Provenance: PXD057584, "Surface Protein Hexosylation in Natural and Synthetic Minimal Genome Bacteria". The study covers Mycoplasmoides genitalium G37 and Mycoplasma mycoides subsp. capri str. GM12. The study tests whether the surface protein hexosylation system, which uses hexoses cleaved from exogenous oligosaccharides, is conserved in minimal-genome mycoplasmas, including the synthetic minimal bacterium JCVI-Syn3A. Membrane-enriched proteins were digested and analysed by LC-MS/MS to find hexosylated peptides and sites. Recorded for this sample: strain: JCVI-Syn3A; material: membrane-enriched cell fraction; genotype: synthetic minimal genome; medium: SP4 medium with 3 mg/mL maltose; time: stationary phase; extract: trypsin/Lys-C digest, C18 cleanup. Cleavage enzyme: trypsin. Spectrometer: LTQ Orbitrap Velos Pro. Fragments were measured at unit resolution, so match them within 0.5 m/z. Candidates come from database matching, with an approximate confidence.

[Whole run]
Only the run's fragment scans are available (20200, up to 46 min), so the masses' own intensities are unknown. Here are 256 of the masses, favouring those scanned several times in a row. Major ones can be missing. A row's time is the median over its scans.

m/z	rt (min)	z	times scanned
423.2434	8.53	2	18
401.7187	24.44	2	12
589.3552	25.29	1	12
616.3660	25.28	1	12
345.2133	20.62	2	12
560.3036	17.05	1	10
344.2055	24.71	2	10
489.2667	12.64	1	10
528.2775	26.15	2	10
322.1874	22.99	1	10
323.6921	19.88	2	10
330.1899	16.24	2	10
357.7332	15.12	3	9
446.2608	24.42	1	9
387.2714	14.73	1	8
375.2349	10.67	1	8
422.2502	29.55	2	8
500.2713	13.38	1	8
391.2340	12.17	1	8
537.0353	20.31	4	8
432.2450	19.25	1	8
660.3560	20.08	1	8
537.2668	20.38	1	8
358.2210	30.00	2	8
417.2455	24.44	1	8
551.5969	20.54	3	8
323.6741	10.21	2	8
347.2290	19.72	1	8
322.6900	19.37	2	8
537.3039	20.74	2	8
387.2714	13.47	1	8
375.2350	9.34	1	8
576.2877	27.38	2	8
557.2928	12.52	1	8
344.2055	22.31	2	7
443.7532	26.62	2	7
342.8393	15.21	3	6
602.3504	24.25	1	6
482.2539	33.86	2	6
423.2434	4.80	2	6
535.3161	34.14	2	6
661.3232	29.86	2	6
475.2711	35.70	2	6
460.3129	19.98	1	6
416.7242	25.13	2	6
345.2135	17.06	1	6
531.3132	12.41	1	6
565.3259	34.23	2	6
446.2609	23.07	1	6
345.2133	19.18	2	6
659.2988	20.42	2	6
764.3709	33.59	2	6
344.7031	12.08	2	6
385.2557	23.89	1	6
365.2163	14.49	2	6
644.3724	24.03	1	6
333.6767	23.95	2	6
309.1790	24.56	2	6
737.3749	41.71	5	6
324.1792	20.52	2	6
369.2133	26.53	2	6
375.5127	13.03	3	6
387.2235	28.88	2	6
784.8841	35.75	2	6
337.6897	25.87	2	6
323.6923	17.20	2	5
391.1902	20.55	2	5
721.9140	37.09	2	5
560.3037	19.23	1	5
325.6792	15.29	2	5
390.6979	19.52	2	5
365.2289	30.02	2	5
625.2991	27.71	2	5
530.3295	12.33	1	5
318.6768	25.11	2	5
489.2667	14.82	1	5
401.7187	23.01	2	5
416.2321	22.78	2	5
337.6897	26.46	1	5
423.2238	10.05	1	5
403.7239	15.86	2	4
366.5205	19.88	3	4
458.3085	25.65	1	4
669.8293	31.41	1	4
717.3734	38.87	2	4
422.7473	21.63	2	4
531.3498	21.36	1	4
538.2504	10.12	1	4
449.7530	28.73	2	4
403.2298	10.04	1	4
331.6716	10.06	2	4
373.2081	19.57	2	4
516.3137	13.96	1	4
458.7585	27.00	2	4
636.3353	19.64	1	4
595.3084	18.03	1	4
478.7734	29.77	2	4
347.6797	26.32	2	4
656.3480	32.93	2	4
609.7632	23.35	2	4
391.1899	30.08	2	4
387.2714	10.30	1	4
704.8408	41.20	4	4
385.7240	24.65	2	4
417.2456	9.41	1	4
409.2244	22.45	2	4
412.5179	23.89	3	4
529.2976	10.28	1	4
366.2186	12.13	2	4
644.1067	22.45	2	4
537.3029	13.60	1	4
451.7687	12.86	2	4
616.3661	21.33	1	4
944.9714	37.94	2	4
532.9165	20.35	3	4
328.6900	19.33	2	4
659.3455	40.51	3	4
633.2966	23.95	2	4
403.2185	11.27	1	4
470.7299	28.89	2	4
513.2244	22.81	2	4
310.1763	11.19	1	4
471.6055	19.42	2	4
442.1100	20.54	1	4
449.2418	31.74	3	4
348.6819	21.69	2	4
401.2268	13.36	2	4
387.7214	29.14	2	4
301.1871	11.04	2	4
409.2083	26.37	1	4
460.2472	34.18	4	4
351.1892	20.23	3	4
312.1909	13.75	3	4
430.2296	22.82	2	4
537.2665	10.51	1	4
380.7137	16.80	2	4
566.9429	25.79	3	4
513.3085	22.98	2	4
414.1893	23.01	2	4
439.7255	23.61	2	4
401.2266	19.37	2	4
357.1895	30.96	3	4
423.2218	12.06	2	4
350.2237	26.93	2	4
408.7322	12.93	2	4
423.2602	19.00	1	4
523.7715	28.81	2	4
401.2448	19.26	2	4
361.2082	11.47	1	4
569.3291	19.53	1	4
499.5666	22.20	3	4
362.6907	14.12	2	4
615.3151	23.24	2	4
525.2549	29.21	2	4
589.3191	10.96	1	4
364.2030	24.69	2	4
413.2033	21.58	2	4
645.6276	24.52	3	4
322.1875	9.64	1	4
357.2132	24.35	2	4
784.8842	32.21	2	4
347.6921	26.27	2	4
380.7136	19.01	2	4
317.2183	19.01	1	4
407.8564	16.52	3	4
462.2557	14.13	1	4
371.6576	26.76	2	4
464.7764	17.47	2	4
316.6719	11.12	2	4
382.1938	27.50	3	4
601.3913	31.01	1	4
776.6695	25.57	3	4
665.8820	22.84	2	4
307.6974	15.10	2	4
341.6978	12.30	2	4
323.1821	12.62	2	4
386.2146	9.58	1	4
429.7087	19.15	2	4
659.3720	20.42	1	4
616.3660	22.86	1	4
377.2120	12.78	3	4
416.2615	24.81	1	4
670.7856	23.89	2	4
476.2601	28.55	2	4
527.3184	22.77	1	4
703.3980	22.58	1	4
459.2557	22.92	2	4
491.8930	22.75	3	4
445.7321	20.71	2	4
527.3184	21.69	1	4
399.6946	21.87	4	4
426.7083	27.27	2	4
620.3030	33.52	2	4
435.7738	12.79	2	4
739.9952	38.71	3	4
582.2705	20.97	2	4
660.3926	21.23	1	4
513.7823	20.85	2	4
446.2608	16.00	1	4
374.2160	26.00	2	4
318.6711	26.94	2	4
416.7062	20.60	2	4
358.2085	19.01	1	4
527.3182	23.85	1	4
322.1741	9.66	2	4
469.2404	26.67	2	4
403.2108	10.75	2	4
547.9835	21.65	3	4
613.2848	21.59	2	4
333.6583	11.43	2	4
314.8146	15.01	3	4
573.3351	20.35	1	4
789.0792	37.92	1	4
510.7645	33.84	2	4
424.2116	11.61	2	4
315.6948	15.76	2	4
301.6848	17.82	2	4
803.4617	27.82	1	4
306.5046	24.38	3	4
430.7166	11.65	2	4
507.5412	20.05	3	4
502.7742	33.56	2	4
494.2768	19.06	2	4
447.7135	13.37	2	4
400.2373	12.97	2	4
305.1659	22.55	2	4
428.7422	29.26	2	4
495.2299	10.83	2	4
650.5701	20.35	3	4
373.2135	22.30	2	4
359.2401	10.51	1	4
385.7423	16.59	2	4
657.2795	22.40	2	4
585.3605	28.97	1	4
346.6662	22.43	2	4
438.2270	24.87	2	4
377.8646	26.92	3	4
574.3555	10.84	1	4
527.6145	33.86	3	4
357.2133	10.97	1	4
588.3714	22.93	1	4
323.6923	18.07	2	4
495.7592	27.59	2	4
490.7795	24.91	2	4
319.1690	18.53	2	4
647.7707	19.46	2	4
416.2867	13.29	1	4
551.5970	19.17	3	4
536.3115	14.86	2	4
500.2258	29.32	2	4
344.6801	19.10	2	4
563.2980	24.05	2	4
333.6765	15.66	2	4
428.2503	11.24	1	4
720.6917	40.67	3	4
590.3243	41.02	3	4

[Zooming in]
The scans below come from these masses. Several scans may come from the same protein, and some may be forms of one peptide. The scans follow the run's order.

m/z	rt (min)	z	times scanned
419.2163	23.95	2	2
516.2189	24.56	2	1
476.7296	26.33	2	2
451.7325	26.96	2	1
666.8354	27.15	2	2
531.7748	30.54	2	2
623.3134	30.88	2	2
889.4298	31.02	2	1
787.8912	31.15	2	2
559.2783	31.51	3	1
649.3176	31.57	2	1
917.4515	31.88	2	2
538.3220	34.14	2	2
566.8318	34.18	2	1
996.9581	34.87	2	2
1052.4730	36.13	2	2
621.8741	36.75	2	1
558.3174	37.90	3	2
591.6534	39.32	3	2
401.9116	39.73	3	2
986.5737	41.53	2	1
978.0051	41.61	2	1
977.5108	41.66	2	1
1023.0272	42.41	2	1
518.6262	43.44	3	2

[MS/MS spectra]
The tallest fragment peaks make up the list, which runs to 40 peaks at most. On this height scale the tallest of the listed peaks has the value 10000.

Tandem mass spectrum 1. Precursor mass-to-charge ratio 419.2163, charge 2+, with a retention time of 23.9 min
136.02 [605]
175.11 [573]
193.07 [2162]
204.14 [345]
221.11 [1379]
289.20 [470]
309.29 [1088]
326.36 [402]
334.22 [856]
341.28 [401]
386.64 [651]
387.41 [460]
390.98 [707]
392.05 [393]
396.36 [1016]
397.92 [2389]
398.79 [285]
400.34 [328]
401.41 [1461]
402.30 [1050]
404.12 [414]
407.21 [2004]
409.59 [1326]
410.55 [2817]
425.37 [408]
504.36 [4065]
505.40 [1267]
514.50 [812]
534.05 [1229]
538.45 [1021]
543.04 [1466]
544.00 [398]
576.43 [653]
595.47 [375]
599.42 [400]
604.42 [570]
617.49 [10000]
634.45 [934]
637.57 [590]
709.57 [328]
Peptide candidates:
- GYLYHGK | 99%
Source protein: Large ribosomal subunit protein uL18 (rplR, Q6MSP1, Mycoplasma mycoides)
Peak annotations:
| m/z | ion |
|---|---|
| 136.02 | imm Y |
| 193.07 | a2 |
| 204.14 | y2 |
| 221.11 | b2 |
| 309.29 | y5++ |
| 334.22 | b3 |
| 341.28 | y3 |
| 390.98 | y6++ |
| 410.55 | precursor-H2O++ |
| 504.36 | y4 |
| 505.40 | y4 iso1 |
| 599.42 | y5-H2O |
| 617.49 | y5 |
| 634.45 | b5 |

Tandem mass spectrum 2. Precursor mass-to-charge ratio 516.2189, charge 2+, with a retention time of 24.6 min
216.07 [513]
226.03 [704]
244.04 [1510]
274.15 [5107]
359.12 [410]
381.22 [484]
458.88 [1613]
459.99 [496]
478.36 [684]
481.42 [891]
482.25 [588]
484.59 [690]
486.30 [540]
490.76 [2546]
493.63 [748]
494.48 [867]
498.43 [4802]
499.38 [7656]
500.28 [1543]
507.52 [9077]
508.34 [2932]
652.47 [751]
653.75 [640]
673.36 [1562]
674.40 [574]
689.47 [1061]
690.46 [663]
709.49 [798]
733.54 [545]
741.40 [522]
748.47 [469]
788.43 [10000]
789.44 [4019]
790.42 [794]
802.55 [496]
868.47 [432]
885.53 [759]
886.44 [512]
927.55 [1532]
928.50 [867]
Peptide candidates:
- NEDYEYAK | 99%
Source protein: P60 surface lipoprotein (TS59_0011, A0AAE2JT50, Mycoplasma mycoides)
Peak annotations:
| m/z | ion |
|---|---|
| 216.07 | a2 |
| 226.03 | b2-H2O |
| 244.04 | b2 |
| 359.12 | b3 |
| 381.22 | y3 |
| 507.52 | precursor-H2O++ |
| 673.36 | y5 |
| 674.40 | y5 iso1 |
| 788.43 | y6 |
| 789.44 | y6 iso1 |
| 868.47 | b7-NH3 |
| 885.53 | b7 |
| 886.44 | b7 iso1 |

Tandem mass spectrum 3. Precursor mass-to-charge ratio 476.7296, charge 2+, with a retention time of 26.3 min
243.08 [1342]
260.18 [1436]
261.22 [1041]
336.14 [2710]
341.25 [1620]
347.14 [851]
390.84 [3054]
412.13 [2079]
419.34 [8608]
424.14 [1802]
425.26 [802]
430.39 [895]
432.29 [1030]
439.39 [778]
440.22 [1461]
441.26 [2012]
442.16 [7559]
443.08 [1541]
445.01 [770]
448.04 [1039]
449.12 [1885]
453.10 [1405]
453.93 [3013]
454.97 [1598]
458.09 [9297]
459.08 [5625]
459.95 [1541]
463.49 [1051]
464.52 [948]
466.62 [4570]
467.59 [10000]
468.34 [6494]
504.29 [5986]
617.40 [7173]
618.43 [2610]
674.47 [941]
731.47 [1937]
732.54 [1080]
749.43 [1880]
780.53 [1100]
Relative to scan 1, this peptide measures about 115.03 Da heavier. Recurring here: that scan's y3, y4, y5 and y6++. Shifted by that mass: that scan's b2 to 336.14 (b3 here), b3 to 449.12 (b4 here), b5 to 749.43 (b6 here).
Peptide candidates:
- N[+0.9840]GYLYHGK | 98%
Source protein: Large ribosomal subunit protein uL18 (rplR, Q6MSP1, Mycoplasma mycoides)
Peak annotations:
| m/z | ion |
|---|---|
| 336.14 | b3 |
| 341.25 | y3 |
| 390.84 | y6++ |
| 419.34 | y7++ |
| 432.29 | b4-NH3 |
| 449.12 | b4 |
| 467.59 | precursor-H2O++ |
| 504.29 | y4 |
| 617.40 | y5 |
| 618.43 | y5 iso1 |
| 749.43 | b6 |
| 780.53 | y6 |

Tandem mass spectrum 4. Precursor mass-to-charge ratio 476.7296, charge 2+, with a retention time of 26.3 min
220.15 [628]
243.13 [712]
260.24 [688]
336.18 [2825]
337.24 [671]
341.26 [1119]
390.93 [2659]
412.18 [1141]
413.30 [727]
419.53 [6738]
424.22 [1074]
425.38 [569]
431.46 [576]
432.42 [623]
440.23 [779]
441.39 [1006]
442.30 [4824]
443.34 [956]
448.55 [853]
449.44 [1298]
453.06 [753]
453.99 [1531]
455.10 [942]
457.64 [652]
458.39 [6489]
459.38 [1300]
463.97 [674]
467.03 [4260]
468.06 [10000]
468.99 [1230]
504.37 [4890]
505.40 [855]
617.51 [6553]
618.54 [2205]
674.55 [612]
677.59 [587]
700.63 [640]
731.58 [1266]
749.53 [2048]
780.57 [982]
The same precursor as scan 3 and at about the same time. Recurring here: that scan's b4, b6, y3, y4, y5, y6, y6++ and y7++.
Peptide candidates:
- N[+0.9840]GYLYHGK | 98%
Source protein: Large ribosomal subunit protein uL18 (rplR, Q6MSP1, Mycoplasma mycoides)
Peak annotations:
| m/z | ion |
|---|---|
| 336.18 | b3 |
| 341.26 | y3 |
| 390.93 | y6++ |
| 419.53 | y7++ |
| 431.46 | b4-H2O |
| 432.42 | b4-NH3 |
| 449.44 | b4 |
| 468.06 | precursor-H2O++ |
| 504.37 | y4 |
| 505.40 | y4 iso1 |
| 617.51 | y5 |
| 618.54 | y5 iso1 |
| 731.58 | b6-H2O |
| 749.53 | b6 |
| 780.57 | y6 |

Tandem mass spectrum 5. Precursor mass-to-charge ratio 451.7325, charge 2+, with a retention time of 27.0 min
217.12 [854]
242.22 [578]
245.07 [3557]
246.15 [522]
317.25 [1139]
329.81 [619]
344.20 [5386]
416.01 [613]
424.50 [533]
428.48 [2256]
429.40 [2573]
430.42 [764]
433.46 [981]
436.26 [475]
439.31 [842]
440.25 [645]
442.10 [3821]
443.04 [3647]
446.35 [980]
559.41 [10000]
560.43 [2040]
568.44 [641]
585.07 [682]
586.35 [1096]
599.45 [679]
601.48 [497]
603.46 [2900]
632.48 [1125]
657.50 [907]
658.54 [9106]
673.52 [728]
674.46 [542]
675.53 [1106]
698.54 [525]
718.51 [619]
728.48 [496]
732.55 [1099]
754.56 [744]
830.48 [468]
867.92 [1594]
Peptide candidates:
- DEVIEAAR | 99%
Source protein: FMN-dependent NADH:quinone oxidoreductase (azoR, Q6MUK2, Mycoplasma mycoides)
Peak annotations:
| m/z | ion |
|---|---|
| 217.12 | a2 |
| 245.07 | b2 |
| 317.25 | y3 |
| 329.81 | y6++ |
| 344.20 | b3 |
| 439.31 | b4-H2O |
| 446.35 | y4 |
| 559.41 | y5 |
| 560.43 | y5 iso1 |
| 568.44 | b5-H2O |
| 586.35 | b5 |
| 657.50 | b6 |
| 658.54 | y6 |
| 728.48 | b7 |

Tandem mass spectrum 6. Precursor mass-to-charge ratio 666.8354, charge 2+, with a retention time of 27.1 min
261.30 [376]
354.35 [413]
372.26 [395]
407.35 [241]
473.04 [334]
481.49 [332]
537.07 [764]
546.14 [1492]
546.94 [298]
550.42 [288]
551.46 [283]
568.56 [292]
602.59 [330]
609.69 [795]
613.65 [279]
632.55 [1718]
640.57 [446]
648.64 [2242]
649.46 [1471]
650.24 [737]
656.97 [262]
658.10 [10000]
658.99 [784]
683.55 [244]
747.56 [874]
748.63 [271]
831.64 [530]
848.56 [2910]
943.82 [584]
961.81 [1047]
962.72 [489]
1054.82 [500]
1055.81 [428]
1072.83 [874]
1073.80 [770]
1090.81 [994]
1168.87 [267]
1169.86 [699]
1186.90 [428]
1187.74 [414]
Peptide candidates:
- EIELTDNKQ[+0.9840]NK | 65%
- EIELTDN[+0.9840]KQNK | 25%
- EIELTDNKQN[+0.9840]K | 5%
These differ only in where the modification sits.
Source protein: P60 surface lipoprotein (TS59_0011, A0AAE2JT50, Mycoplasma mycoides)
Peak annotations (first sequence):
| m/z | ion |
|---|---|
| 261.30 | y2 |
| 354.35 | b3-H2O |
| 481.49 | y8++ |
| 546.14 | y9++ |
| 568.56 | b5-H2O |
| 602.59 | y10++ |
| 632.55 | y5 |
| 658.10 | precursor-H2O++ |
| 683.55 | b6-H2O |
| 747.56 | y6 |
| 748.63 | y6 iso1 |
| 831.64 | y7-NH3 |
| 848.56 | y7 |
| 961.81 | y8 |
| 962.72 | y8 iso1 |
| 1054.82 | b9-H2O |
| 1072.83 | b9 |
| 1090.81 | y9 |
| 1168.87 | b10-H2O |
| 1169.86 | b10-NH3 |

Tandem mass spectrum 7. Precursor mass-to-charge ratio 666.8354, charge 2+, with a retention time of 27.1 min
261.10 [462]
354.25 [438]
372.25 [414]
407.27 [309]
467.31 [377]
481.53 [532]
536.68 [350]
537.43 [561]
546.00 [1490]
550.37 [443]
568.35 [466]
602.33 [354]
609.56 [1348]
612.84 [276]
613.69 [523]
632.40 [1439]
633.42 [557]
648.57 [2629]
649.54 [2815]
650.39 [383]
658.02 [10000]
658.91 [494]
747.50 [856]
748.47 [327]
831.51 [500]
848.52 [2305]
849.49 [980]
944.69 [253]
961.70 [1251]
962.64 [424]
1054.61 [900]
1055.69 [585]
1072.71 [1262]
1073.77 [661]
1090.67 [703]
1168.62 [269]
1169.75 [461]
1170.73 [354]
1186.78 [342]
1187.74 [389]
Peptide candidates:
- EIELTDNKQ[+0.9840]NK | 55%
- EIELTDN[+0.9840]KQNK | 40%
These differ only in where the modification sits.
Source protein: P60 surface lipoprotein (TS59_0011, A0AAE2JT50, Mycoplasma mycoides)
Peak annotations (first sequence):
| m/z | ion |
|---|---|
| 261.10 | y2 |
| 354.25 | b3-H2O |
| 467.31 | b4-H2O |
| 481.53 | y8++ |
| 546.00 | y9++ |
| 568.35 | b5-H2O |
| 632.40 | y5 |
| 633.42 | y5 iso1 |
| 658.02 | precursor-H2O++ |
| 747.50 | y6 |
| 748.47 | y6 iso1 |
| 831.51 | y7-NH3 |
| 848.52 | y7 |
| 849.49 | y7 iso1 |
| 944.69 | y8-NH3 |
| 961.70 | y8 |
| 962.64 | y8 iso1 |
| 1054.61 | b9-H2O |
| 1072.71 | b9 |
| 1090.67 | y9 |
| 1168.62 | b10-H2O |
| 1169.75 | b10-NH3 |
| 1170.73 | b10-NH3 iso1 |

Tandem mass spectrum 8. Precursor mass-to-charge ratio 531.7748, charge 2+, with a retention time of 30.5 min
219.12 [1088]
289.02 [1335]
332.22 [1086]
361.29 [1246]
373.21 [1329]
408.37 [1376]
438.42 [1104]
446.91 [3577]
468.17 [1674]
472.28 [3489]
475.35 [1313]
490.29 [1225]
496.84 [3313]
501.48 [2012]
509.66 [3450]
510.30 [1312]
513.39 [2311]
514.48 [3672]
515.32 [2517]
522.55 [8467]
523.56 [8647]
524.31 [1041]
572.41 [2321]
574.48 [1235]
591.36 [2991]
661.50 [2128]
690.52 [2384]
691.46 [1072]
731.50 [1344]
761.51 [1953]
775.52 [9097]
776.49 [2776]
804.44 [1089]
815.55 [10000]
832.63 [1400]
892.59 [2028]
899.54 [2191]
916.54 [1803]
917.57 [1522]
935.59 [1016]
Peptide candidates:
- AVMAVMQGQK | 99%
Source protein: Uncharacterized protein (TS59_1040, A0AAE2JTM9, Mycoplasma mycoides)
Peak annotations:
| m/z | ion |
|---|---|
| 332.22 | y3 |
| 373.21 | b4 |
| 446.91 | y8++ |
| 472.28 | b5 |
| 522.55 | precursor-H2O++ |
| 591.36 | y5 |
| 690.52 | y6 |
| 691.46 | y6 iso1 |
| 731.50 | b7 |
| 761.51 | y7 |
| 892.59 | y8 |
| 899.54 | b9-NH3 |
| 916.54 | b9 |

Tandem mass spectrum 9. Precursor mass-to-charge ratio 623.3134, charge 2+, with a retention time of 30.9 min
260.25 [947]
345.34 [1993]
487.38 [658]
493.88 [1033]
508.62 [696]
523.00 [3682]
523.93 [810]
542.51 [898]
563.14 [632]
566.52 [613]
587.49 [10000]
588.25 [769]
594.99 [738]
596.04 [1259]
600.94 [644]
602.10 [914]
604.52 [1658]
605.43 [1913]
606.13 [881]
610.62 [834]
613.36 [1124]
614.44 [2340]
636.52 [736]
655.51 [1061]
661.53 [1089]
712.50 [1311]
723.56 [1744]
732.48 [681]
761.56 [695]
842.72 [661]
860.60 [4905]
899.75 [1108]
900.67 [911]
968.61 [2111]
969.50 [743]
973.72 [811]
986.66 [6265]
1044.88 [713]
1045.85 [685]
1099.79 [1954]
Peptide candidates:
- GSQIHSNFDIK | 99%
Source protein: P60 surface lipoprotein (TS59_0011, A0AAE2JT50, Mycoplasma mycoides)
Peak annotations:
| m/z | ion |
|---|---|
| 260.25 | y2 |
| 487.38 | y8++ |
| 493.88 | b9++ |
| 594.99 | y10++ |
| 610.62 | b6 |
| 614.44 | precursor-H2O++ |
| 636.52 | y5 |
| 723.56 | y6 |
| 842.72 | y7-H2O |
| 860.60 | y7 |
| 968.61 | b9-H2O |
| 973.72 | y8 |
| 986.66 | b9 |
| 1099.79 | b10 |

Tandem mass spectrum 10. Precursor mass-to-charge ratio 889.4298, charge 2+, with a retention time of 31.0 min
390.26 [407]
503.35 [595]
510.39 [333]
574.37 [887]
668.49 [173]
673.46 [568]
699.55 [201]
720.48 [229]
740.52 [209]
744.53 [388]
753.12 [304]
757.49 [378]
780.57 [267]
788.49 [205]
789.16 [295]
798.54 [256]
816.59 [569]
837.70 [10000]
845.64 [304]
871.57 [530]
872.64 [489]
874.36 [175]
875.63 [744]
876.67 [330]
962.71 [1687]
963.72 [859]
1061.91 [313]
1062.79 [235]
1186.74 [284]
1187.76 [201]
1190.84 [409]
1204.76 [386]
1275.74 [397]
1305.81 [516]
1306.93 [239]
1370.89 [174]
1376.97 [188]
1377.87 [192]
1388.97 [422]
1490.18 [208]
Peptide candidates:
- TTAQADEVSN[+0.9840]SVALTNR | 90%
Source protein: FMN-dependent NADH:quinone oxidoreductase (azoR, Q6MUK2, Mycoplasma mycoides)
Peak annotations:
| m/z | ion |
|---|---|
| 390.26 | y3 |
| 503.35 | y4 |
| 574.37 | y5 |
| 673.46 | y6 |
| 699.55 | b7-H2O |
| 753.12 | y14++ |
| 798.54 | b8-H2O |
| 816.59 | b8 |
| 962.71 | y9 |
| 963.72 | y9 iso1 |
| 1061.91 | y10 |
| 1062.79 | y10 iso1 |
| 1186.74 | b12-H2O |
| 1190.84 | y11 |
| 1204.76 | b12 |
| 1275.74 | b13 |
| 1305.81 | y12 |
| 1306.93 | y12 iso1 |
| 1370.89 | b14-H2O |
| 1388.97 | b14 |

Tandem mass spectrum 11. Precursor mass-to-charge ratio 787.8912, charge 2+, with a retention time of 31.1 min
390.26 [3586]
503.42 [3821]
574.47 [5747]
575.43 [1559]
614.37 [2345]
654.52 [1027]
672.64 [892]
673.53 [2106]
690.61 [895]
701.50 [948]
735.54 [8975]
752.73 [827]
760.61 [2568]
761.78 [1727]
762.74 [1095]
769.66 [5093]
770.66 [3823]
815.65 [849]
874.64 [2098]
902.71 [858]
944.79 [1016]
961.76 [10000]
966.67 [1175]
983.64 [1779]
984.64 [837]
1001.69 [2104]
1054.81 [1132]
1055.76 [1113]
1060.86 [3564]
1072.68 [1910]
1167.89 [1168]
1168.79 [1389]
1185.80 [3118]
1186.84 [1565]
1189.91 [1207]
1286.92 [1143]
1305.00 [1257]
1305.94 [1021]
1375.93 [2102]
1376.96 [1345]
Relative to scan 10, this peptide measures about 203.08 Da lighter. Recurring here: that scan's y3, y4, y5, y6 and y14++. Shifted by that mass: that scan's b12 to 1001.69 (b10 here), b13 to 1072.68 (b11 here), b14 to 1185.80 (b12 here).
Peptide candidates:
- AQADEVSNSVALTNR | 99%
Source protein: FMN-dependent NADH:quinone oxidoreductase (azoR, Q6MUK2, Mycoplasma mycoides)
Peak annotations:
| m/z | ion |
|---|---|
| 390.26 | y3 |
| 503.42 | y4 |
| 574.47 | y5 |
| 575.43 | y5 iso1 |
| 614.37 | b6 |
| 673.53 | y6 |
| 701.50 | b7 |
| 752.73 | y14++ |
| 760.61 | y7 |
| 815.65 | b8 |
| 874.64 | y8 |
| 902.71 | b9 |
| 961.76 | y9 |
| 983.64 | b10-H2O |
| 1001.69 | b10 |
| 1060.86 | y10 |
| 1072.68 | b11 |
| 1168.79 | b12-NH3 |
| 1185.80 | b12 |
| 1186.84 | b12 iso1 |
| 1189.91 | y11 |
| 1286.92 | b13 |
| 1305.00 | y12 |
| 1305.94 | y12 iso1 |
| 1375.93 | y13 |
| 1376.96 | y13 iso1 |

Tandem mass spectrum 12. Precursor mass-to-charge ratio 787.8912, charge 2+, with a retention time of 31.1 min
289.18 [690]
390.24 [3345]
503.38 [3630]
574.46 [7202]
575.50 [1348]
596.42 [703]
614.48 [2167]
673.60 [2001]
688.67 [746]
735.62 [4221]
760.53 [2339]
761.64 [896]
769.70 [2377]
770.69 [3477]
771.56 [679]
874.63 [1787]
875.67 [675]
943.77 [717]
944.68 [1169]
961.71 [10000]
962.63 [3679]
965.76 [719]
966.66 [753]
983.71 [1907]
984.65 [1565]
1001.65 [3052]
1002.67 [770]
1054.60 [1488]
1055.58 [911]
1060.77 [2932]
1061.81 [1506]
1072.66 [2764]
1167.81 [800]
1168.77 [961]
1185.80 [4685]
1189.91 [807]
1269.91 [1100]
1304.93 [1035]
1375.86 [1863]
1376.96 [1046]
The same precursor as scan 11 and at about the same time. Shared peaks include scan 11's y6, y7, y8, y9, y10, y11, y12 and y13.
Peptide candidates:
- AQADEVSNSVALTNR | 99%
Source protein: FMN-dependent NADH:quinone oxidoreductase (azoR, Q6MUK2, Mycoplasma mycoides)
Peak annotations:
| m/z | ion |
|---|---|
| 289.18 | y2 |
| 390.24 | y3 |
| 503.38 | y4 |
| 574.46 | y5 |
| 575.50 | y5 iso1 |
| 596.42 | b6-H2O |
| 614.48 | b6 |
| 673.60 | y6 |
| 688.67 | y13++ |
| 760.53 | y7 |
| 761.64 | y7 iso1 |
| 874.63 | y8 |
| 875.67 | y8 iso1 |
| 943.77 | y9-H2O |
| 944.68 | y9-NH3 |
| 961.71 | y9 |
| 962.63 | y9 iso1 |
| 983.71 | b10-H2O |
| 1001.65 | b10 |
| 1002.67 | b10 iso1 |
| 1054.60 | b11-H2O |
| 1055.58 | b11-H2O iso1 |
| 1060.77 | y10 |
| 1061.81 | y10 iso1 |
| 1072.66 | b11 |
| 1167.81 | b12-H2O |
| 1168.77 | b12-NH3 |
| 1185.80 | b12 |
| 1189.91 | y11 |
| 1304.93 | y12 |
| 1375.86 | y13 |
| 1376.96 | y13 iso1 |

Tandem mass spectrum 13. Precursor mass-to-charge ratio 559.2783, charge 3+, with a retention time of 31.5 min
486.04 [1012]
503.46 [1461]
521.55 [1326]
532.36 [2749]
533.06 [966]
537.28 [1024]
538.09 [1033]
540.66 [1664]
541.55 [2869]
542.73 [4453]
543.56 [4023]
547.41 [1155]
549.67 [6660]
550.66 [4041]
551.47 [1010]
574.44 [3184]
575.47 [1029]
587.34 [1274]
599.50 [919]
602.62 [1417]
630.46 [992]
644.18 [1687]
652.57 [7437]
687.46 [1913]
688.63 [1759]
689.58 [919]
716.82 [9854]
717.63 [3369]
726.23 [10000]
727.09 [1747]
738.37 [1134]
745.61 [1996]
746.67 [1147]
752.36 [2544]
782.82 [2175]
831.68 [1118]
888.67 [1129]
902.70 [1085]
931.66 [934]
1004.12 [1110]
Against scan 11, the neutral mass is about 101.05 Da heavier. Recurring here: scan 11's y4, y5 and y14++.
Peptide candidates:
- TAQADEVSNSVALTNR | 60%
Source protein: FMN-dependent NADH:quinone oxidoreductase (azoR, Q6MUK2, Mycoplasma mycoides), if the peptide is right
Peak annotations:
| m/z | ion |
|---|---|
| 503.46 | y4 |
| 542.73 | b11-H2O++ |
| 574.44 | y5 |
| 575.47 | y5 iso1 |
| 587.34 | b12++ |
| 652.57 | y12++ |
| 752.36 | y14++ |

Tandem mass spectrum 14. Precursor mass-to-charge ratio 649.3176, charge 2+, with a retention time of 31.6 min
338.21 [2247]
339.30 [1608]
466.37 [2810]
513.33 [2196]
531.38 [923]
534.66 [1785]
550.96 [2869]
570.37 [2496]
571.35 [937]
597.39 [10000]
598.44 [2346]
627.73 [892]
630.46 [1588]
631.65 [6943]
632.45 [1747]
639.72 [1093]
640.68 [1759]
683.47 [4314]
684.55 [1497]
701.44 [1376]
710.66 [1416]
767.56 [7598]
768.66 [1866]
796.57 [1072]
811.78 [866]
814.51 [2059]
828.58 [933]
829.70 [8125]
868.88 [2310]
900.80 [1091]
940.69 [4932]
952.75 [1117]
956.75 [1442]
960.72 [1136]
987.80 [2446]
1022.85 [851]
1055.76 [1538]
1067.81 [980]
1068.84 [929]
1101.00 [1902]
Peptide candidates:
- NNLQTQNFYR | 55%
Source protein: Peptidyl-tRNA hydrolase (pth, Q6MS28, Mycoplasma mycoides), if the peptide is right
Peak annotations:
| m/z | ion |
|---|---|
| 338.21 | y2 |
| 828.58 | y6 |

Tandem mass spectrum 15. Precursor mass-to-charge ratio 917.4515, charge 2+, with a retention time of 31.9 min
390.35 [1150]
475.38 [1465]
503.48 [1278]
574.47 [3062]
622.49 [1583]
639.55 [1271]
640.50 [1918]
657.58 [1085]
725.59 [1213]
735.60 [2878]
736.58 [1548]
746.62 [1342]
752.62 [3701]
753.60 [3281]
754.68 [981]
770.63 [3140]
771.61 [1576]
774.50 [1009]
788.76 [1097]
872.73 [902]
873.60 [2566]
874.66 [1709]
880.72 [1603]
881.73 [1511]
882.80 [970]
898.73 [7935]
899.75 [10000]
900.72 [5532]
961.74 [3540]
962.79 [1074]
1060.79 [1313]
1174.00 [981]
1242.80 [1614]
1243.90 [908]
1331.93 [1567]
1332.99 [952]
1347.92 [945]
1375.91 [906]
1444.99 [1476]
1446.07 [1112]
Relative to scan 10, the neutral mass is about 56.04 Da heavier. The peaks in common include that scan's y3, y4, y5 and y14++. Shifted by that mass: that scan's b13 to 1331.93, b14 to 1444.99.
Peptide candidates:
- [+57.0215]-TTAQADEVSNSVALTNR | 70%
Source protein: FMN-dependent NADH:quinone oxidoreductase (azoR, Q6MUK2, Mycoplasma mycoides), if the peptide is right
Peak annotations:
| m/z | ion |
|---|---|
| 390.35 | y3 |
| 503.48 | y4 |
| 574.47 | y5 |
| 752.62 | y14++ |
| 774.50 | b7 |
| 873.60 | b8 |
| 874.66 | y8 |
| 961.74 | y9 |
| 962.79 | y9 iso1 |
| 1060.79 | y10 |
| 1242.80 | b12-H2O |
| 1243.90 | b12-H2O iso1 |
| 1331.93 | b13 |
| 1332.99 | b13 iso1 |
| 1375.91 | y13 |
| 1444.99 | b14 |
| 1446.07 | b14 iso1 |

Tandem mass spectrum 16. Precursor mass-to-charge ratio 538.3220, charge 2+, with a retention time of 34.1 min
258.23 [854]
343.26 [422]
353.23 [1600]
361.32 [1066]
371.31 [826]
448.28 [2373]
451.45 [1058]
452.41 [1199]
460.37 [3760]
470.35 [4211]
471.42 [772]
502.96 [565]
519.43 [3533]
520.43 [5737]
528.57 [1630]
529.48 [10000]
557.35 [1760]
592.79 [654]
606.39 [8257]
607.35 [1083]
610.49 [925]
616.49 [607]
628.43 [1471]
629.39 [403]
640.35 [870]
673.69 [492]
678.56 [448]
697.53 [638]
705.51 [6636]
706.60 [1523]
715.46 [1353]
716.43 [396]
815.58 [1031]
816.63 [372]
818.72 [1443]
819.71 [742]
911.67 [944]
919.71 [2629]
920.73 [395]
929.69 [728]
Peptide candidates:
- GVTLVSASTLK | 99%
Source protein: Large ribosomal subunit protein uL18 (rplR, Q6MSP1, Mycoplasma mycoides)
Peak annotations:
| m/z | ion |
|---|---|
| 258.23 | b3 |
| 353.23 | b4-H2O or y7++ |
| 361.32 | y3 |
| 371.31 | b4 |
| 448.28 | y4 |
| 451.45 | y9-H2O++ |
| 452.41 | b5-H2O |
| 460.37 | y9++ |
| 470.35 | b5 |
| 471.42 | b5 iso1 |
| 519.43 | y5 |
| 529.48 | precursor-H2O++ |
| 557.35 | b6 |
| 606.39 | y6 |
| 607.35 | y6 iso1 |
| 610.49 | b7-H2O |
| 628.43 | b7 |
| 629.39 | b7 iso1 |
| 697.53 | b8-H2O |
| 705.51 | y7 |
| 706.60 | y7 iso1 |
| 715.46 | b8 |
| 716.43 | b8 iso1 |
| 818.72 | y8 |
| 819.71 | y8 iso1 |
| 911.67 | b10-H2O |
| 919.71 | y9 |
| 920.73 | y9 iso1 |
| 929.69 | b10 |

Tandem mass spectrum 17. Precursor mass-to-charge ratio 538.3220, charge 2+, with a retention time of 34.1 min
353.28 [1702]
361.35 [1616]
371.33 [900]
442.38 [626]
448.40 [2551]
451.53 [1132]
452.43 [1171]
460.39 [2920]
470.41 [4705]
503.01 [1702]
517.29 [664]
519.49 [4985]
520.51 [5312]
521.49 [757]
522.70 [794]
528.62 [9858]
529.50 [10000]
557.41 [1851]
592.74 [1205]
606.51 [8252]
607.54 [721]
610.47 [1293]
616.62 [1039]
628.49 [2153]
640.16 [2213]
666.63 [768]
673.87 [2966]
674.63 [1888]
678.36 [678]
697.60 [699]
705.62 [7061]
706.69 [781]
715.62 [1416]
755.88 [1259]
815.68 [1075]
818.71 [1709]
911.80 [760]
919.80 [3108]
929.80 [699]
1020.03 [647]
Same precursor as scan 16 and at about the same time. Recurring here: that scan's y3, y4, y5, y6, y7, y8, y9 and y9++.
Peptide candidates:
- GVTLVSASTLK | 99%
Source protein: Large ribosomal subunit protein uL18 (rplR, Q6MSP1, Mycoplasma mycoides)
Peak annotations:
| m/z | ion |
|---|---|
| 353.28 | b4-H2O or y7++ |
| 361.35 | y3 |
| 371.33 | b4 |
| 442.38 | a5 |
| 448.40 | y4 |
| 451.53 | y9-H2O++ |
| 452.43 | b5-H2O |
| 460.39 | y9++ |
| 470.41 | b5 |
| 519.49 | y5 |
| 529.50 | precursor-H2O++ |
| 557.41 | b6 |
| 606.51 | y6 |
| 607.54 | y6 iso1 |
| 610.47 | b7-H2O |
| 628.49 | b7 |
| 697.60 | b8-H2O |
| 705.62 | y7 |
| 706.69 | y7 iso1 |
| 715.62 | b8 |
| 818.71 | y8 |
| 911.80 | b10-H2O |
| 919.80 | y9 |
| 929.80 | b10 |

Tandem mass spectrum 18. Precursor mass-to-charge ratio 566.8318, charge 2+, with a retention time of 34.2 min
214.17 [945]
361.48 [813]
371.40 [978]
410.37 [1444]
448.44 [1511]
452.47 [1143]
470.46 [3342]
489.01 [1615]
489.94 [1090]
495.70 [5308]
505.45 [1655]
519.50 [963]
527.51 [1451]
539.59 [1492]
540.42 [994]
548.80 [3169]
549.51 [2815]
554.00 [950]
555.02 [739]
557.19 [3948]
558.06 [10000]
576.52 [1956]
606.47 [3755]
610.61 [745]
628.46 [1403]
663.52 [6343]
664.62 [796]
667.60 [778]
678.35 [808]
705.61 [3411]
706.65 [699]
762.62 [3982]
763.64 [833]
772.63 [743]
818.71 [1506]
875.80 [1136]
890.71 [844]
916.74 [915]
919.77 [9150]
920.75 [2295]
Peptide candidates: none found

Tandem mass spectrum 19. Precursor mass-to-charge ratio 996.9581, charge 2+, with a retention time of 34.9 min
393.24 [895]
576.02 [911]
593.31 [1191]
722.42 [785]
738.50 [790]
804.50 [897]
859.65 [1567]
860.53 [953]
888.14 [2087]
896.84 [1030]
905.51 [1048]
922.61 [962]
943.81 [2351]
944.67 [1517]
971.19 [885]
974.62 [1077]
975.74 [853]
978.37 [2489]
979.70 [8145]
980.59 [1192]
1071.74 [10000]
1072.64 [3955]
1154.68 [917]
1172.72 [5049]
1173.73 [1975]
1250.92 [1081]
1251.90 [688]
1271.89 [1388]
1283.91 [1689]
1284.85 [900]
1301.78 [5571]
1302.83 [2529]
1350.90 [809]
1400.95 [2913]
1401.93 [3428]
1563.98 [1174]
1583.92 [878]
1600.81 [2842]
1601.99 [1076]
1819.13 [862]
Peptide candidates:
- NSNNYVETPDHTIDAFR | 99%
Source protein: P60 surface lipoprotein (TS59_0011, A0AAE2JT50, Mycoplasma mycoides)
Peak annotations:
| m/z | ion |
|---|---|
| 593.31 | b5 |
| 722.42 | y6 |
| 804.50 | b7-NH3 |
| 859.65 | y7 |
| 860.53 | y7 iso1 |
| 896.84 | y15++ |
| 905.51 | b8-NH3 |
| 922.61 | b8 |
| 974.62 | y8 |
| 975.74 | y8 iso1 |
| 1071.74 | y9 |
| 1072.64 | y9 iso1 |
| 1154.68 | y10-H2O |
| 1172.72 | y10 |
| 1173.73 | y10 iso1 |
| 1301.78 | y11 |
| 1302.83 | y11 iso1 |
| 1400.95 | y12 |
| 1563.98 | y13 |
| 1583.92 | b14-NH3 |
| 1600.81 | b14 |
| 1601.99 | b14 iso1 |

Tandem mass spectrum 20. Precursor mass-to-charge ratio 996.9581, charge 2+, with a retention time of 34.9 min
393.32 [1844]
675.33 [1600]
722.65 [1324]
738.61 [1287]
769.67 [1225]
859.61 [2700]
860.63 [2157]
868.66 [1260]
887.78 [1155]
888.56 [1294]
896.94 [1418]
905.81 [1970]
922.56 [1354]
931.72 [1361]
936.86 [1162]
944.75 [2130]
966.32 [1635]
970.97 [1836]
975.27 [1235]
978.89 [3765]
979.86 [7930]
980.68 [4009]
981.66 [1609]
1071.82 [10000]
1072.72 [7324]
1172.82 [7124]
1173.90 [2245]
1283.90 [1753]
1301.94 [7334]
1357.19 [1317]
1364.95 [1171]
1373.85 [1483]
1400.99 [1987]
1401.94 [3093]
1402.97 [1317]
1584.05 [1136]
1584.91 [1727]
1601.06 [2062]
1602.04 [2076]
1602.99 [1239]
Same precursor as scan 19 and at about the same time. The peaks in common include that scan's b8, b14, y6, y7, y9, y10, y11 and y12.
Peptide candidates:
- NSNNYVETPDHTIDAFR | 90%
Source protein: P60 surface lipoprotein (TS59_0011, A0AAE2JT50, Mycoplasma mycoides)
Peak annotations:
| m/z | ion |
|---|---|
| 393.32 | y3 |
| 722.65 | y6 |
| 859.61 | y7 |
| 887.78 | y15-H2O++ |
| 922.56 | b8 |
| 1071.82 | y9 |
| 1072.72 | y9 iso1 |
| 1172.82 | y10 |
| 1173.90 | y10 iso1 |
| 1283.90 | y11-H2O |
| 1301.94 | y11 |
| 1400.99 | y12 |
| 1584.05 | b14-NH3 |
| 1601.06 | b14 |
| 1602.04 | b14 iso1 |

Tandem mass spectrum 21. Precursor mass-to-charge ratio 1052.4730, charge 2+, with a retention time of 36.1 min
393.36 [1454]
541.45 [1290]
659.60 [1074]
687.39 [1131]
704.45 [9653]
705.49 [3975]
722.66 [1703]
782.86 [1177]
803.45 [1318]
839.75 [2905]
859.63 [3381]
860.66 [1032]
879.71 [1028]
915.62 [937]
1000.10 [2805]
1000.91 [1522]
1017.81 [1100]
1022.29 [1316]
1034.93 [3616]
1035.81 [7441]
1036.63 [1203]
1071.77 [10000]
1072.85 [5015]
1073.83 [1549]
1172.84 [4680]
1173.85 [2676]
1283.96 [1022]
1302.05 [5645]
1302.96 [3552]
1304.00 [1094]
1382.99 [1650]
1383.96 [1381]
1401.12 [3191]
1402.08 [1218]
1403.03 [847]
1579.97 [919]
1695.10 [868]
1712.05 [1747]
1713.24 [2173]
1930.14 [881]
Relative to scan 19, this peptide measures about 111.03 Da heavier. Recurring here: that scan's y6, y7, y9, y10, y11 and y12. Moved by the same mass: that scan's b5 to 704.45 (b6 here), b14 to 1712.05 (b15 here).
Peptide candidates:
- [-17.0265]-QNSNNYVETPDHTIDAFR | 99%
Source protein: P60 surface lipoprotein (TS59_0011, A0AAE2JT50, Mycoplasma mycoides)
Peak annotations:
| m/z | ion |
|---|---|
| 393.36 | y3 |
| 541.45 | b5 |
| 687.39 | b6-NH3 |
| 704.45 | b6 |
| 705.49 | b6 iso1 |
| 722.66 | y6 |
| 782.86 | y13++ |
| 803.45 | b7 |
| 839.75 | y14++ |
| 859.63 | y7 |
| 860.66 | y7 iso1 |
| 915.62 | b8-NH3 |
| 1071.77 | y9 |
| 1072.85 | y9 iso1 |
| 1172.84 | y10 |
| 1173.85 | y10 iso1 |
| 1283.96 | y11-H2O |
| 1302.05 | y11 |
| 1302.96 | y11 iso1 |
| 1382.99 | b12 or y12-H2O |
| 1401.12 | y12 |
| 1402.08 | y12 iso1 |
| 1579.97 | b14-NH3 |
| 1695.10 | b15-NH3 |
| 1712.05 | b15 |
| 1713.24 | b15 iso1 |
| 1930.14 | b17 |

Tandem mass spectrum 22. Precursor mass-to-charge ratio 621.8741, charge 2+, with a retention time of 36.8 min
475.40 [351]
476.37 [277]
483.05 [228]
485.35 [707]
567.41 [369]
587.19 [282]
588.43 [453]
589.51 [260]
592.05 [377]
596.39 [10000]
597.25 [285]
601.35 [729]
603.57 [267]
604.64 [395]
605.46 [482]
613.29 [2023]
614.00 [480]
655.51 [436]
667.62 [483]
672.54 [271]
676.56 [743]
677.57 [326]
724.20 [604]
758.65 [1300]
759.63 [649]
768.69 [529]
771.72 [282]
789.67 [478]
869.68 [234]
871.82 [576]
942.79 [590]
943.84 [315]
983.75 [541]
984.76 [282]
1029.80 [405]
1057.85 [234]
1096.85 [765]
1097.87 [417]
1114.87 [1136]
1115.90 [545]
Peptide candidates:
- KGDAIGLITNLK | 99%
Source protein: a variant or close relative of FMN-dependent NADH:quinone oxidoreductase (azoR, Q6MUK2, Mycoplasma mycoides)
Peak annotations:
| m/z | ion |
|---|---|
| 475.40 | y4 |
| 613.29 | precursor-H2O++ |
| 655.51 | b7 |
| 758.65 | y7 |
| 759.63 | y7 iso1 |
| 768.69 | b8 |
| 869.68 | b9 |
| 871.82 | y8 |
| 942.79 | y9 |
| 943.84 | y9 iso1 |
| 983.75 | b10 |
| 984.76 | b10 iso1 |
| 1057.85 | y10 |
| 1114.87 | y11 |
| 1115.90 | y11 iso1 |

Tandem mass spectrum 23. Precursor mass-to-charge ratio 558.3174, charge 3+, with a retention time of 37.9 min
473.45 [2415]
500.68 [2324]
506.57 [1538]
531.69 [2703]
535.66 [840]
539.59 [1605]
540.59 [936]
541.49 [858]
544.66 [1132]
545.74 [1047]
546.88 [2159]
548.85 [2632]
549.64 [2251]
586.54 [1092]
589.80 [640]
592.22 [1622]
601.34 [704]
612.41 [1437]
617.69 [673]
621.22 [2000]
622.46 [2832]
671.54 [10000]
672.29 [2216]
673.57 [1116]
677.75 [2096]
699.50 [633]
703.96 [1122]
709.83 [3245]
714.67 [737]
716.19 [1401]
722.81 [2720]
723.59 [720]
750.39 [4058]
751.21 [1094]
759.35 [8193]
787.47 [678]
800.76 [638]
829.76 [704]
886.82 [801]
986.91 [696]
Peptide candidates:
- GVYLKPDLNSLNIAR | 99%
Source protein: YlxR domain-containing protein (TS59_0388, A0AAE2EI00, Mycoplasma mycoides)
Peak annotations:
| m/z | ion |
|---|---|
| 473.45 | y4 |
| 506.57 | y13+++ |
| 535.66 | b10-H2O++ |
| 539.59 | y14+++ |
| 544.66 | b10++ |
| 586.54 | y5 |
| 621.22 | y11++ |
| 673.57 | y6 |
| 677.75 | y12++ |
| 714.67 | b13++ |
| 750.39 | b14++ |
| 759.35 | y13++ |
| 787.47 | y7 |
| 886.82 | b8 |

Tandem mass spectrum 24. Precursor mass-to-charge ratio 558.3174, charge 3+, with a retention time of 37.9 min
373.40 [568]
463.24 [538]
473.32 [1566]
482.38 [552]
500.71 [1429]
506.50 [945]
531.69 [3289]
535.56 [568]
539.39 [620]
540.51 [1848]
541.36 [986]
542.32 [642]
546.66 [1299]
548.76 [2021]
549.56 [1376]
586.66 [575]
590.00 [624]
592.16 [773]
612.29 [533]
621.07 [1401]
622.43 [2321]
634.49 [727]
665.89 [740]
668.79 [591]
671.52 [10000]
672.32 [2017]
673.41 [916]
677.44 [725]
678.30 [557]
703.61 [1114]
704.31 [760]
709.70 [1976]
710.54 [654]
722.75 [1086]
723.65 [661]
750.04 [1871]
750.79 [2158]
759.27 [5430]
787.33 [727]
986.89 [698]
The same precursor as scan 23 and at about the same time. Recurring here: that scan's y4, y7, y11++, y12++, y13++ and y13+++.
Peptide candidates:
- GVYLKPDLNSLNIAR | 99%
Source protein: YlxR domain-containing protein (TS59_0388, A0AAE2EI00, Mycoplasma mycoides)
Peak annotations:
| m/z | ion |
|---|---|
| 473.32 | y4 |
| 506.50 | y13+++ |
| 621.07 | y11++ |
| 677.44 | y12++ |
| 750.04 | b14++ or y13-H2O++ |
| 759.27 | y13++ |
| 787.33 | y7 |

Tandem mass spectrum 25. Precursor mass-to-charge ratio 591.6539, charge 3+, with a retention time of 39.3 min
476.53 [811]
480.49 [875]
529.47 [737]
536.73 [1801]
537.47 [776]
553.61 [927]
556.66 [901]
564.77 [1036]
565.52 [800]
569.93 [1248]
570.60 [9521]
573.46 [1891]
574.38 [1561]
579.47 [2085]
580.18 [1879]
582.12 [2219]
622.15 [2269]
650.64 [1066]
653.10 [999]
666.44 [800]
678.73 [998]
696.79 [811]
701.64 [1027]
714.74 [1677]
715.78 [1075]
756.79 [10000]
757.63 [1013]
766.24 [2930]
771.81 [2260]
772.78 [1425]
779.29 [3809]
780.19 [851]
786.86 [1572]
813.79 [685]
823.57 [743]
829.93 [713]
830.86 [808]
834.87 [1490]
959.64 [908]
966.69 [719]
Peptide candidates: unassigned

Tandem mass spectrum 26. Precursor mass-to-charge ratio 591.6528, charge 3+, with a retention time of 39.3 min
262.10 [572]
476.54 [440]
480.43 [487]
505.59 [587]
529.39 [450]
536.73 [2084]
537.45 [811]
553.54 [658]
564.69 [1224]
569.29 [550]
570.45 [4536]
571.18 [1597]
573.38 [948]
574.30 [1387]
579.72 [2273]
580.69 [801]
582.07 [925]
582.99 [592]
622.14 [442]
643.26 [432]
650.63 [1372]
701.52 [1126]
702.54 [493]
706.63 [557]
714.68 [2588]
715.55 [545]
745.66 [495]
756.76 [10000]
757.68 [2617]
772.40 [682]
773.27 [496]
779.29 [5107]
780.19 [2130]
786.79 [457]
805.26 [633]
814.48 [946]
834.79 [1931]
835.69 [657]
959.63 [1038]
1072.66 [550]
Peptide candidates: not identified

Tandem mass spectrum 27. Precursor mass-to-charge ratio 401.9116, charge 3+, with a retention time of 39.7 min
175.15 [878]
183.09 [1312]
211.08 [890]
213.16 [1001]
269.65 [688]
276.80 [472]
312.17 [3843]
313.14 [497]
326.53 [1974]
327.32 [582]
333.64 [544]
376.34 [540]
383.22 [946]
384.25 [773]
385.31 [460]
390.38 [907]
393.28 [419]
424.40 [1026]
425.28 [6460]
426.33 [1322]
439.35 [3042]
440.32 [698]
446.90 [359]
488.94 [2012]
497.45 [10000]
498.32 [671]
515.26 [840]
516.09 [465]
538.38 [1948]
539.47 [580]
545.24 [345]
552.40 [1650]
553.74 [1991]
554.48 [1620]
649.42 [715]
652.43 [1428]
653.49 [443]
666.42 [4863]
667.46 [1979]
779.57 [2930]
Peptide candidates: unknown

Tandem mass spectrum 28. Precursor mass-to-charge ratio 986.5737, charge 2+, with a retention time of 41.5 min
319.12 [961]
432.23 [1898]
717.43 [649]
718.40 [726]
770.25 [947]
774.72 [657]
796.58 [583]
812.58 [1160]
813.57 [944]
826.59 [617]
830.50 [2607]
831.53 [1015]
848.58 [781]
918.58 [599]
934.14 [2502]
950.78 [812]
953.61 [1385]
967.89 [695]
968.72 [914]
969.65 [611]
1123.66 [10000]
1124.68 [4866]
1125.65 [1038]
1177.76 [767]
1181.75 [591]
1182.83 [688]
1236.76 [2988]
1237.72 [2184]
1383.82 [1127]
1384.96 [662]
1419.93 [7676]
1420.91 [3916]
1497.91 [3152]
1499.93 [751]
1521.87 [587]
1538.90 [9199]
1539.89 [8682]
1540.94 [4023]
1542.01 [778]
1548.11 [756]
Peptide candidates:
- VLLVKPLTFMNNSGLAVR | 60%
Source protein: Peptidyl-tRNA hydrolase (pth, Q6MS28, Mycoplasma mycoides), if the peptide is right
Peak annotations:
| m/z | ion |
|---|---|
| 774.72 | y14++ |
| 812.58 | y8-H2O |
| 830.50 | y8 |
| 831.53 | y8 iso1 |
| 1419.93 | y13 |
| 1420.91 | y13 iso1 |
| 1497.91 | b14-NH3 |

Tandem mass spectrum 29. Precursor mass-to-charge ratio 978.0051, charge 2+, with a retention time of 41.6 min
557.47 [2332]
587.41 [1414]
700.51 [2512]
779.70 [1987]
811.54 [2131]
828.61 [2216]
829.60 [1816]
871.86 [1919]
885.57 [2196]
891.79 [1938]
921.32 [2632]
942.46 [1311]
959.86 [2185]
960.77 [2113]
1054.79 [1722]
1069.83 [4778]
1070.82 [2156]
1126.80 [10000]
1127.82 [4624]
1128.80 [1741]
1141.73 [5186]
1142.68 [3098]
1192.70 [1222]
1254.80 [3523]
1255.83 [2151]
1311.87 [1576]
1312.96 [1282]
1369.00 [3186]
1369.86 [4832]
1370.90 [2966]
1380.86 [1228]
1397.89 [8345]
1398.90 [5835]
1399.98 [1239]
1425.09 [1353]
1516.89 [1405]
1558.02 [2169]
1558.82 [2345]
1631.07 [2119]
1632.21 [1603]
Peptide candidates:
- LVIAC[+57.0215]PMYN[+0.9840]FSTPVTLK | 35%
Source protein: FMN-dependent NADH:quinone oxidoreductase (azoR, Q6MUK2, Mycoplasma mycoides), if the peptide is right
Peak annotations:
| m/z | ion |
|---|---|
| 557.47 | b5 or y5 |
| 1192.70 | b10-H2O |
| 1380.86 | y12-H2O or b12-H2O |
| 1558.82 | y13 |

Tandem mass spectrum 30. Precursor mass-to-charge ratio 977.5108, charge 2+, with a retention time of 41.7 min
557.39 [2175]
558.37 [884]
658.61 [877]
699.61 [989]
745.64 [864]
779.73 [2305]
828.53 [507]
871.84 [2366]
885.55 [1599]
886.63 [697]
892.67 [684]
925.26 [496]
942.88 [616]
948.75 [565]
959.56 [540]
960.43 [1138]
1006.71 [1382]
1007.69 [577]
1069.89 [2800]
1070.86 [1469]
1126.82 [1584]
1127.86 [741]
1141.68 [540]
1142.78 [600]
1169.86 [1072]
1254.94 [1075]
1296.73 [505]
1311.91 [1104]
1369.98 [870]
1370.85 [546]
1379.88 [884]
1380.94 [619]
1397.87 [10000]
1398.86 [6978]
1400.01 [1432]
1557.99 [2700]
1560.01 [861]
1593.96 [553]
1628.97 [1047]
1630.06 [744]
Peptide candidates:
- LVIAC[+57.0215]PMYNFSTPVTLK | 99%
Source protein: FMN-dependent NADH:quinone oxidoreductase (azoR, Q6MUK2, Mycoplasma mycoides)
Peak annotations:
| m/z | ion |
|---|---|
| 557.39 | b5 |
| 558.37 | b5 iso1 |
| 658.61 | y6 |
| 699.61 | y12++ |
| 745.64 | y7 |
| 779.73 | y13++ |
| 871.84 | y15++ |
| 892.67 | y8 |
| 948.75 | b8 |
| 1006.71 | y9 |
| 1007.69 | y9 iso1 |
| 1169.86 | y10 |
| 1296.73 | b11 |
| 1379.88 | y12-H2O or b12-H2O |
| 1397.87 | y12 |
| 1398.86 | y12 iso1 |
| 1557.99 | y13 |
| 1593.96 | b14 |
| 1628.97 | y14 |
| 1630.06 | y14 iso1 |

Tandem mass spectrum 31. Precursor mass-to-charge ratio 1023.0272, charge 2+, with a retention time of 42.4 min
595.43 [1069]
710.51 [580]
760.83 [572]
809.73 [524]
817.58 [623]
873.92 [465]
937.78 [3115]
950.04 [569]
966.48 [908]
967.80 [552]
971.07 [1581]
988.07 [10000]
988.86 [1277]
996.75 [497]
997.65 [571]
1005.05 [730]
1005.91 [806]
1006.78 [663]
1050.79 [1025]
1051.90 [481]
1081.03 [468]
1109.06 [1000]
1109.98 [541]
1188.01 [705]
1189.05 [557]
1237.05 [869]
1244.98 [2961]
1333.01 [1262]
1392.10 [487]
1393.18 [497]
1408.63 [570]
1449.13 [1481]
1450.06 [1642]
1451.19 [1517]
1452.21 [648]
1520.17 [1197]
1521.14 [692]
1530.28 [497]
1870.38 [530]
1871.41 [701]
Peptide candidates:
- DALLLAGFGHLGAVDYAADR | 99%
Source protein: P60 surface lipoprotein (TS59_0011, A0AAE2JT50, Mycoplasma mycoides)
Peak annotations:
| m/z | ion |
|---|---|
| 595.43 | y5 |
| 710.51 | y6 |
| 760.83 | y15++ |
| 809.73 | y7 |
| 873.92 | y17++ |
| 937.78 | y9 |
| 967.80 | a10 |
| 1050.79 | y10 |
| 1051.90 | y10 iso1 |
| 1081.03 | a11 |
| 1109.06 | b11 |
| 1109.98 | b11 iso1 |
| 1188.01 | y11 |
| 1189.05 | y11 iso1 |
| 1237.05 | b13 |
| 1244.98 | y12 |
| 1392.10 | y13 |
| 1393.18 | y13 iso1 |
| 1449.13 | y14 |
| 1450.06 | y14 iso1 |
| 1520.17 | y15 |
| 1521.14 | y15 iso1 |
| 1871.41 | b19 |

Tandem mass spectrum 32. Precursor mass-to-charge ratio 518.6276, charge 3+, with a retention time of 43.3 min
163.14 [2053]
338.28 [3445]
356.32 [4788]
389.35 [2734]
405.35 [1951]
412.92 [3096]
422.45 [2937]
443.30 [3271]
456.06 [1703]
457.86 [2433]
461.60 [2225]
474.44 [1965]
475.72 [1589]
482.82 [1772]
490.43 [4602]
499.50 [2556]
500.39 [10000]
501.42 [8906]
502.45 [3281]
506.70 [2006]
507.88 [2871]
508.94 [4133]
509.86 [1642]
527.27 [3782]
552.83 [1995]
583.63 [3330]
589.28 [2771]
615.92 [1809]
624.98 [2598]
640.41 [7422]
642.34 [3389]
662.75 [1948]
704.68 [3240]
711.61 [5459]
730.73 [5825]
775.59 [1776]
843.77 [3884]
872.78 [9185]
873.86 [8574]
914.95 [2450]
Peptide candidates:
- HNAGFIAIDLLLEK | 99%
Source protein: Peptidyl-tRNA hydrolase (pth, Q6MS28, Mycoplasma mycoides)
Peak annotations:
| m/z | ion |
|---|---|
| 356.32 | b7++ |
| 389.35 | y3 |
| 412.92 | b8++ |
| 422.45 | y7++ |
| 457.86 | y8++ |
| 461.60 | b9-H2O++ |
| 527.27 | b5 or b10++ |
| 583.63 | b11++ |
| 640.41 | b6 |
| 704.68 | b13++ |
| 711.61 | b7 |
| 730.73 | y6 |
| 843.77 | y7 |

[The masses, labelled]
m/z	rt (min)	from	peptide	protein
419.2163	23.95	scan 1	GYLYHGK	rplR
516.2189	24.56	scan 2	NEDYEYAK	P60 surface lipoprotein (A0AAE2JT50)
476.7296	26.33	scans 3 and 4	N[+0.9840]GYLYHGK	rplR
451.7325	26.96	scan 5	DEVIEAAR	azoR
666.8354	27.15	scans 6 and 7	EIELTDNKQ[+0.9840]NK (site uncertain)	P60 surface lipoprotein (A0AAE2JT50)
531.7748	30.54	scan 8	AVMAVMQGQK	Uncharacterized protein (A0AAE2JTM9)
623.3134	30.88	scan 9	GSQIHSNFDIK	P60 surface lipoprotein (A0AAE2JT50)
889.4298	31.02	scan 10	TTAQADEVSN[+0.9840]SVALTNR	azoR
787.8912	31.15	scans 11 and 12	AQADEVSNSVALTNR	azoR
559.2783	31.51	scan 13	TAQADEVSNSVALTNR (uncertain)	azoR, if the peptide is right
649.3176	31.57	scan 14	NNLQTQNFYR (uncertain)	pth, if the peptide is right
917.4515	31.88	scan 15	[+57.0215]-TTAQADEVSNSVALTNR (uncertain)	azoR, if the peptide is right
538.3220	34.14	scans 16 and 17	GVTLVSASTLK	rplR
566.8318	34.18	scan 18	unlabelled	-
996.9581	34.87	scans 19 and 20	NSNNYVETPDHTIDAFR	P60 surface lipoprotein (A0AAE2JT50)
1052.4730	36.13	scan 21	[-17.0265]-QNSNNYVETPDHTIDAFR	P60 surface lipoprotein (A0AAE2JT50)
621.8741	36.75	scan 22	KGDAIGLITNLK	a variant or close relative of azoR
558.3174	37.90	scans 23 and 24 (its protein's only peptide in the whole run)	GVYLKPDLNSLNIAR	YlxR domain-containing protein (A0AAE2EI00) (rests on one peptide)
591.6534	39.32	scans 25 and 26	unlabelled	-
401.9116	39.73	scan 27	unlabelled	-
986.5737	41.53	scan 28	VLLVKPLTFMNNSGLAVR (uncertain)	pth, if the peptide is right
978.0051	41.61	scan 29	LVIAC[+57.0215]PMYN[+0.9840]FSTPVTLK (only a guess)	azoR, if the peptide is right
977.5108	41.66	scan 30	LVIAC[+57.0215]PMYNFSTPVTLK	azoR
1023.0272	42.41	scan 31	DALLLAGFGHLGAVDYAADR	P60 surface lipoprotein (A0AAE2JT50)
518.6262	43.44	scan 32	HNAGFIAIDLLLEK	pth

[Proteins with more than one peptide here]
- Scans 1, 3, 4, 16 and 17: 3 peptides of Large ribosomal subunit protein uL18 (rplR, Q6MSP1, Mycoplasma mycoides). These scans cover residues 48-58 and 94-101 of its 116 residues.
- Scans 2, 6, 7, 9, 19, 20, 21 and 31: 6 peptides of P60 surface lipoprotein (TS59_0011, A0AAE2JT50, Mycoplasma mycoides). These scans cover residues 64-74, 103-128, 140-159 and 277-287 of its 550 residues.
- Scans 5, 10, 11, 12, 22 and 30: 5 peptides of FMN-dependent NADH:quinone oxidoreductase (azoR, Q6MUK2, Mycoplasma mycoides) or of its close relatives. Scans 13, 15 and 29 may belong here too.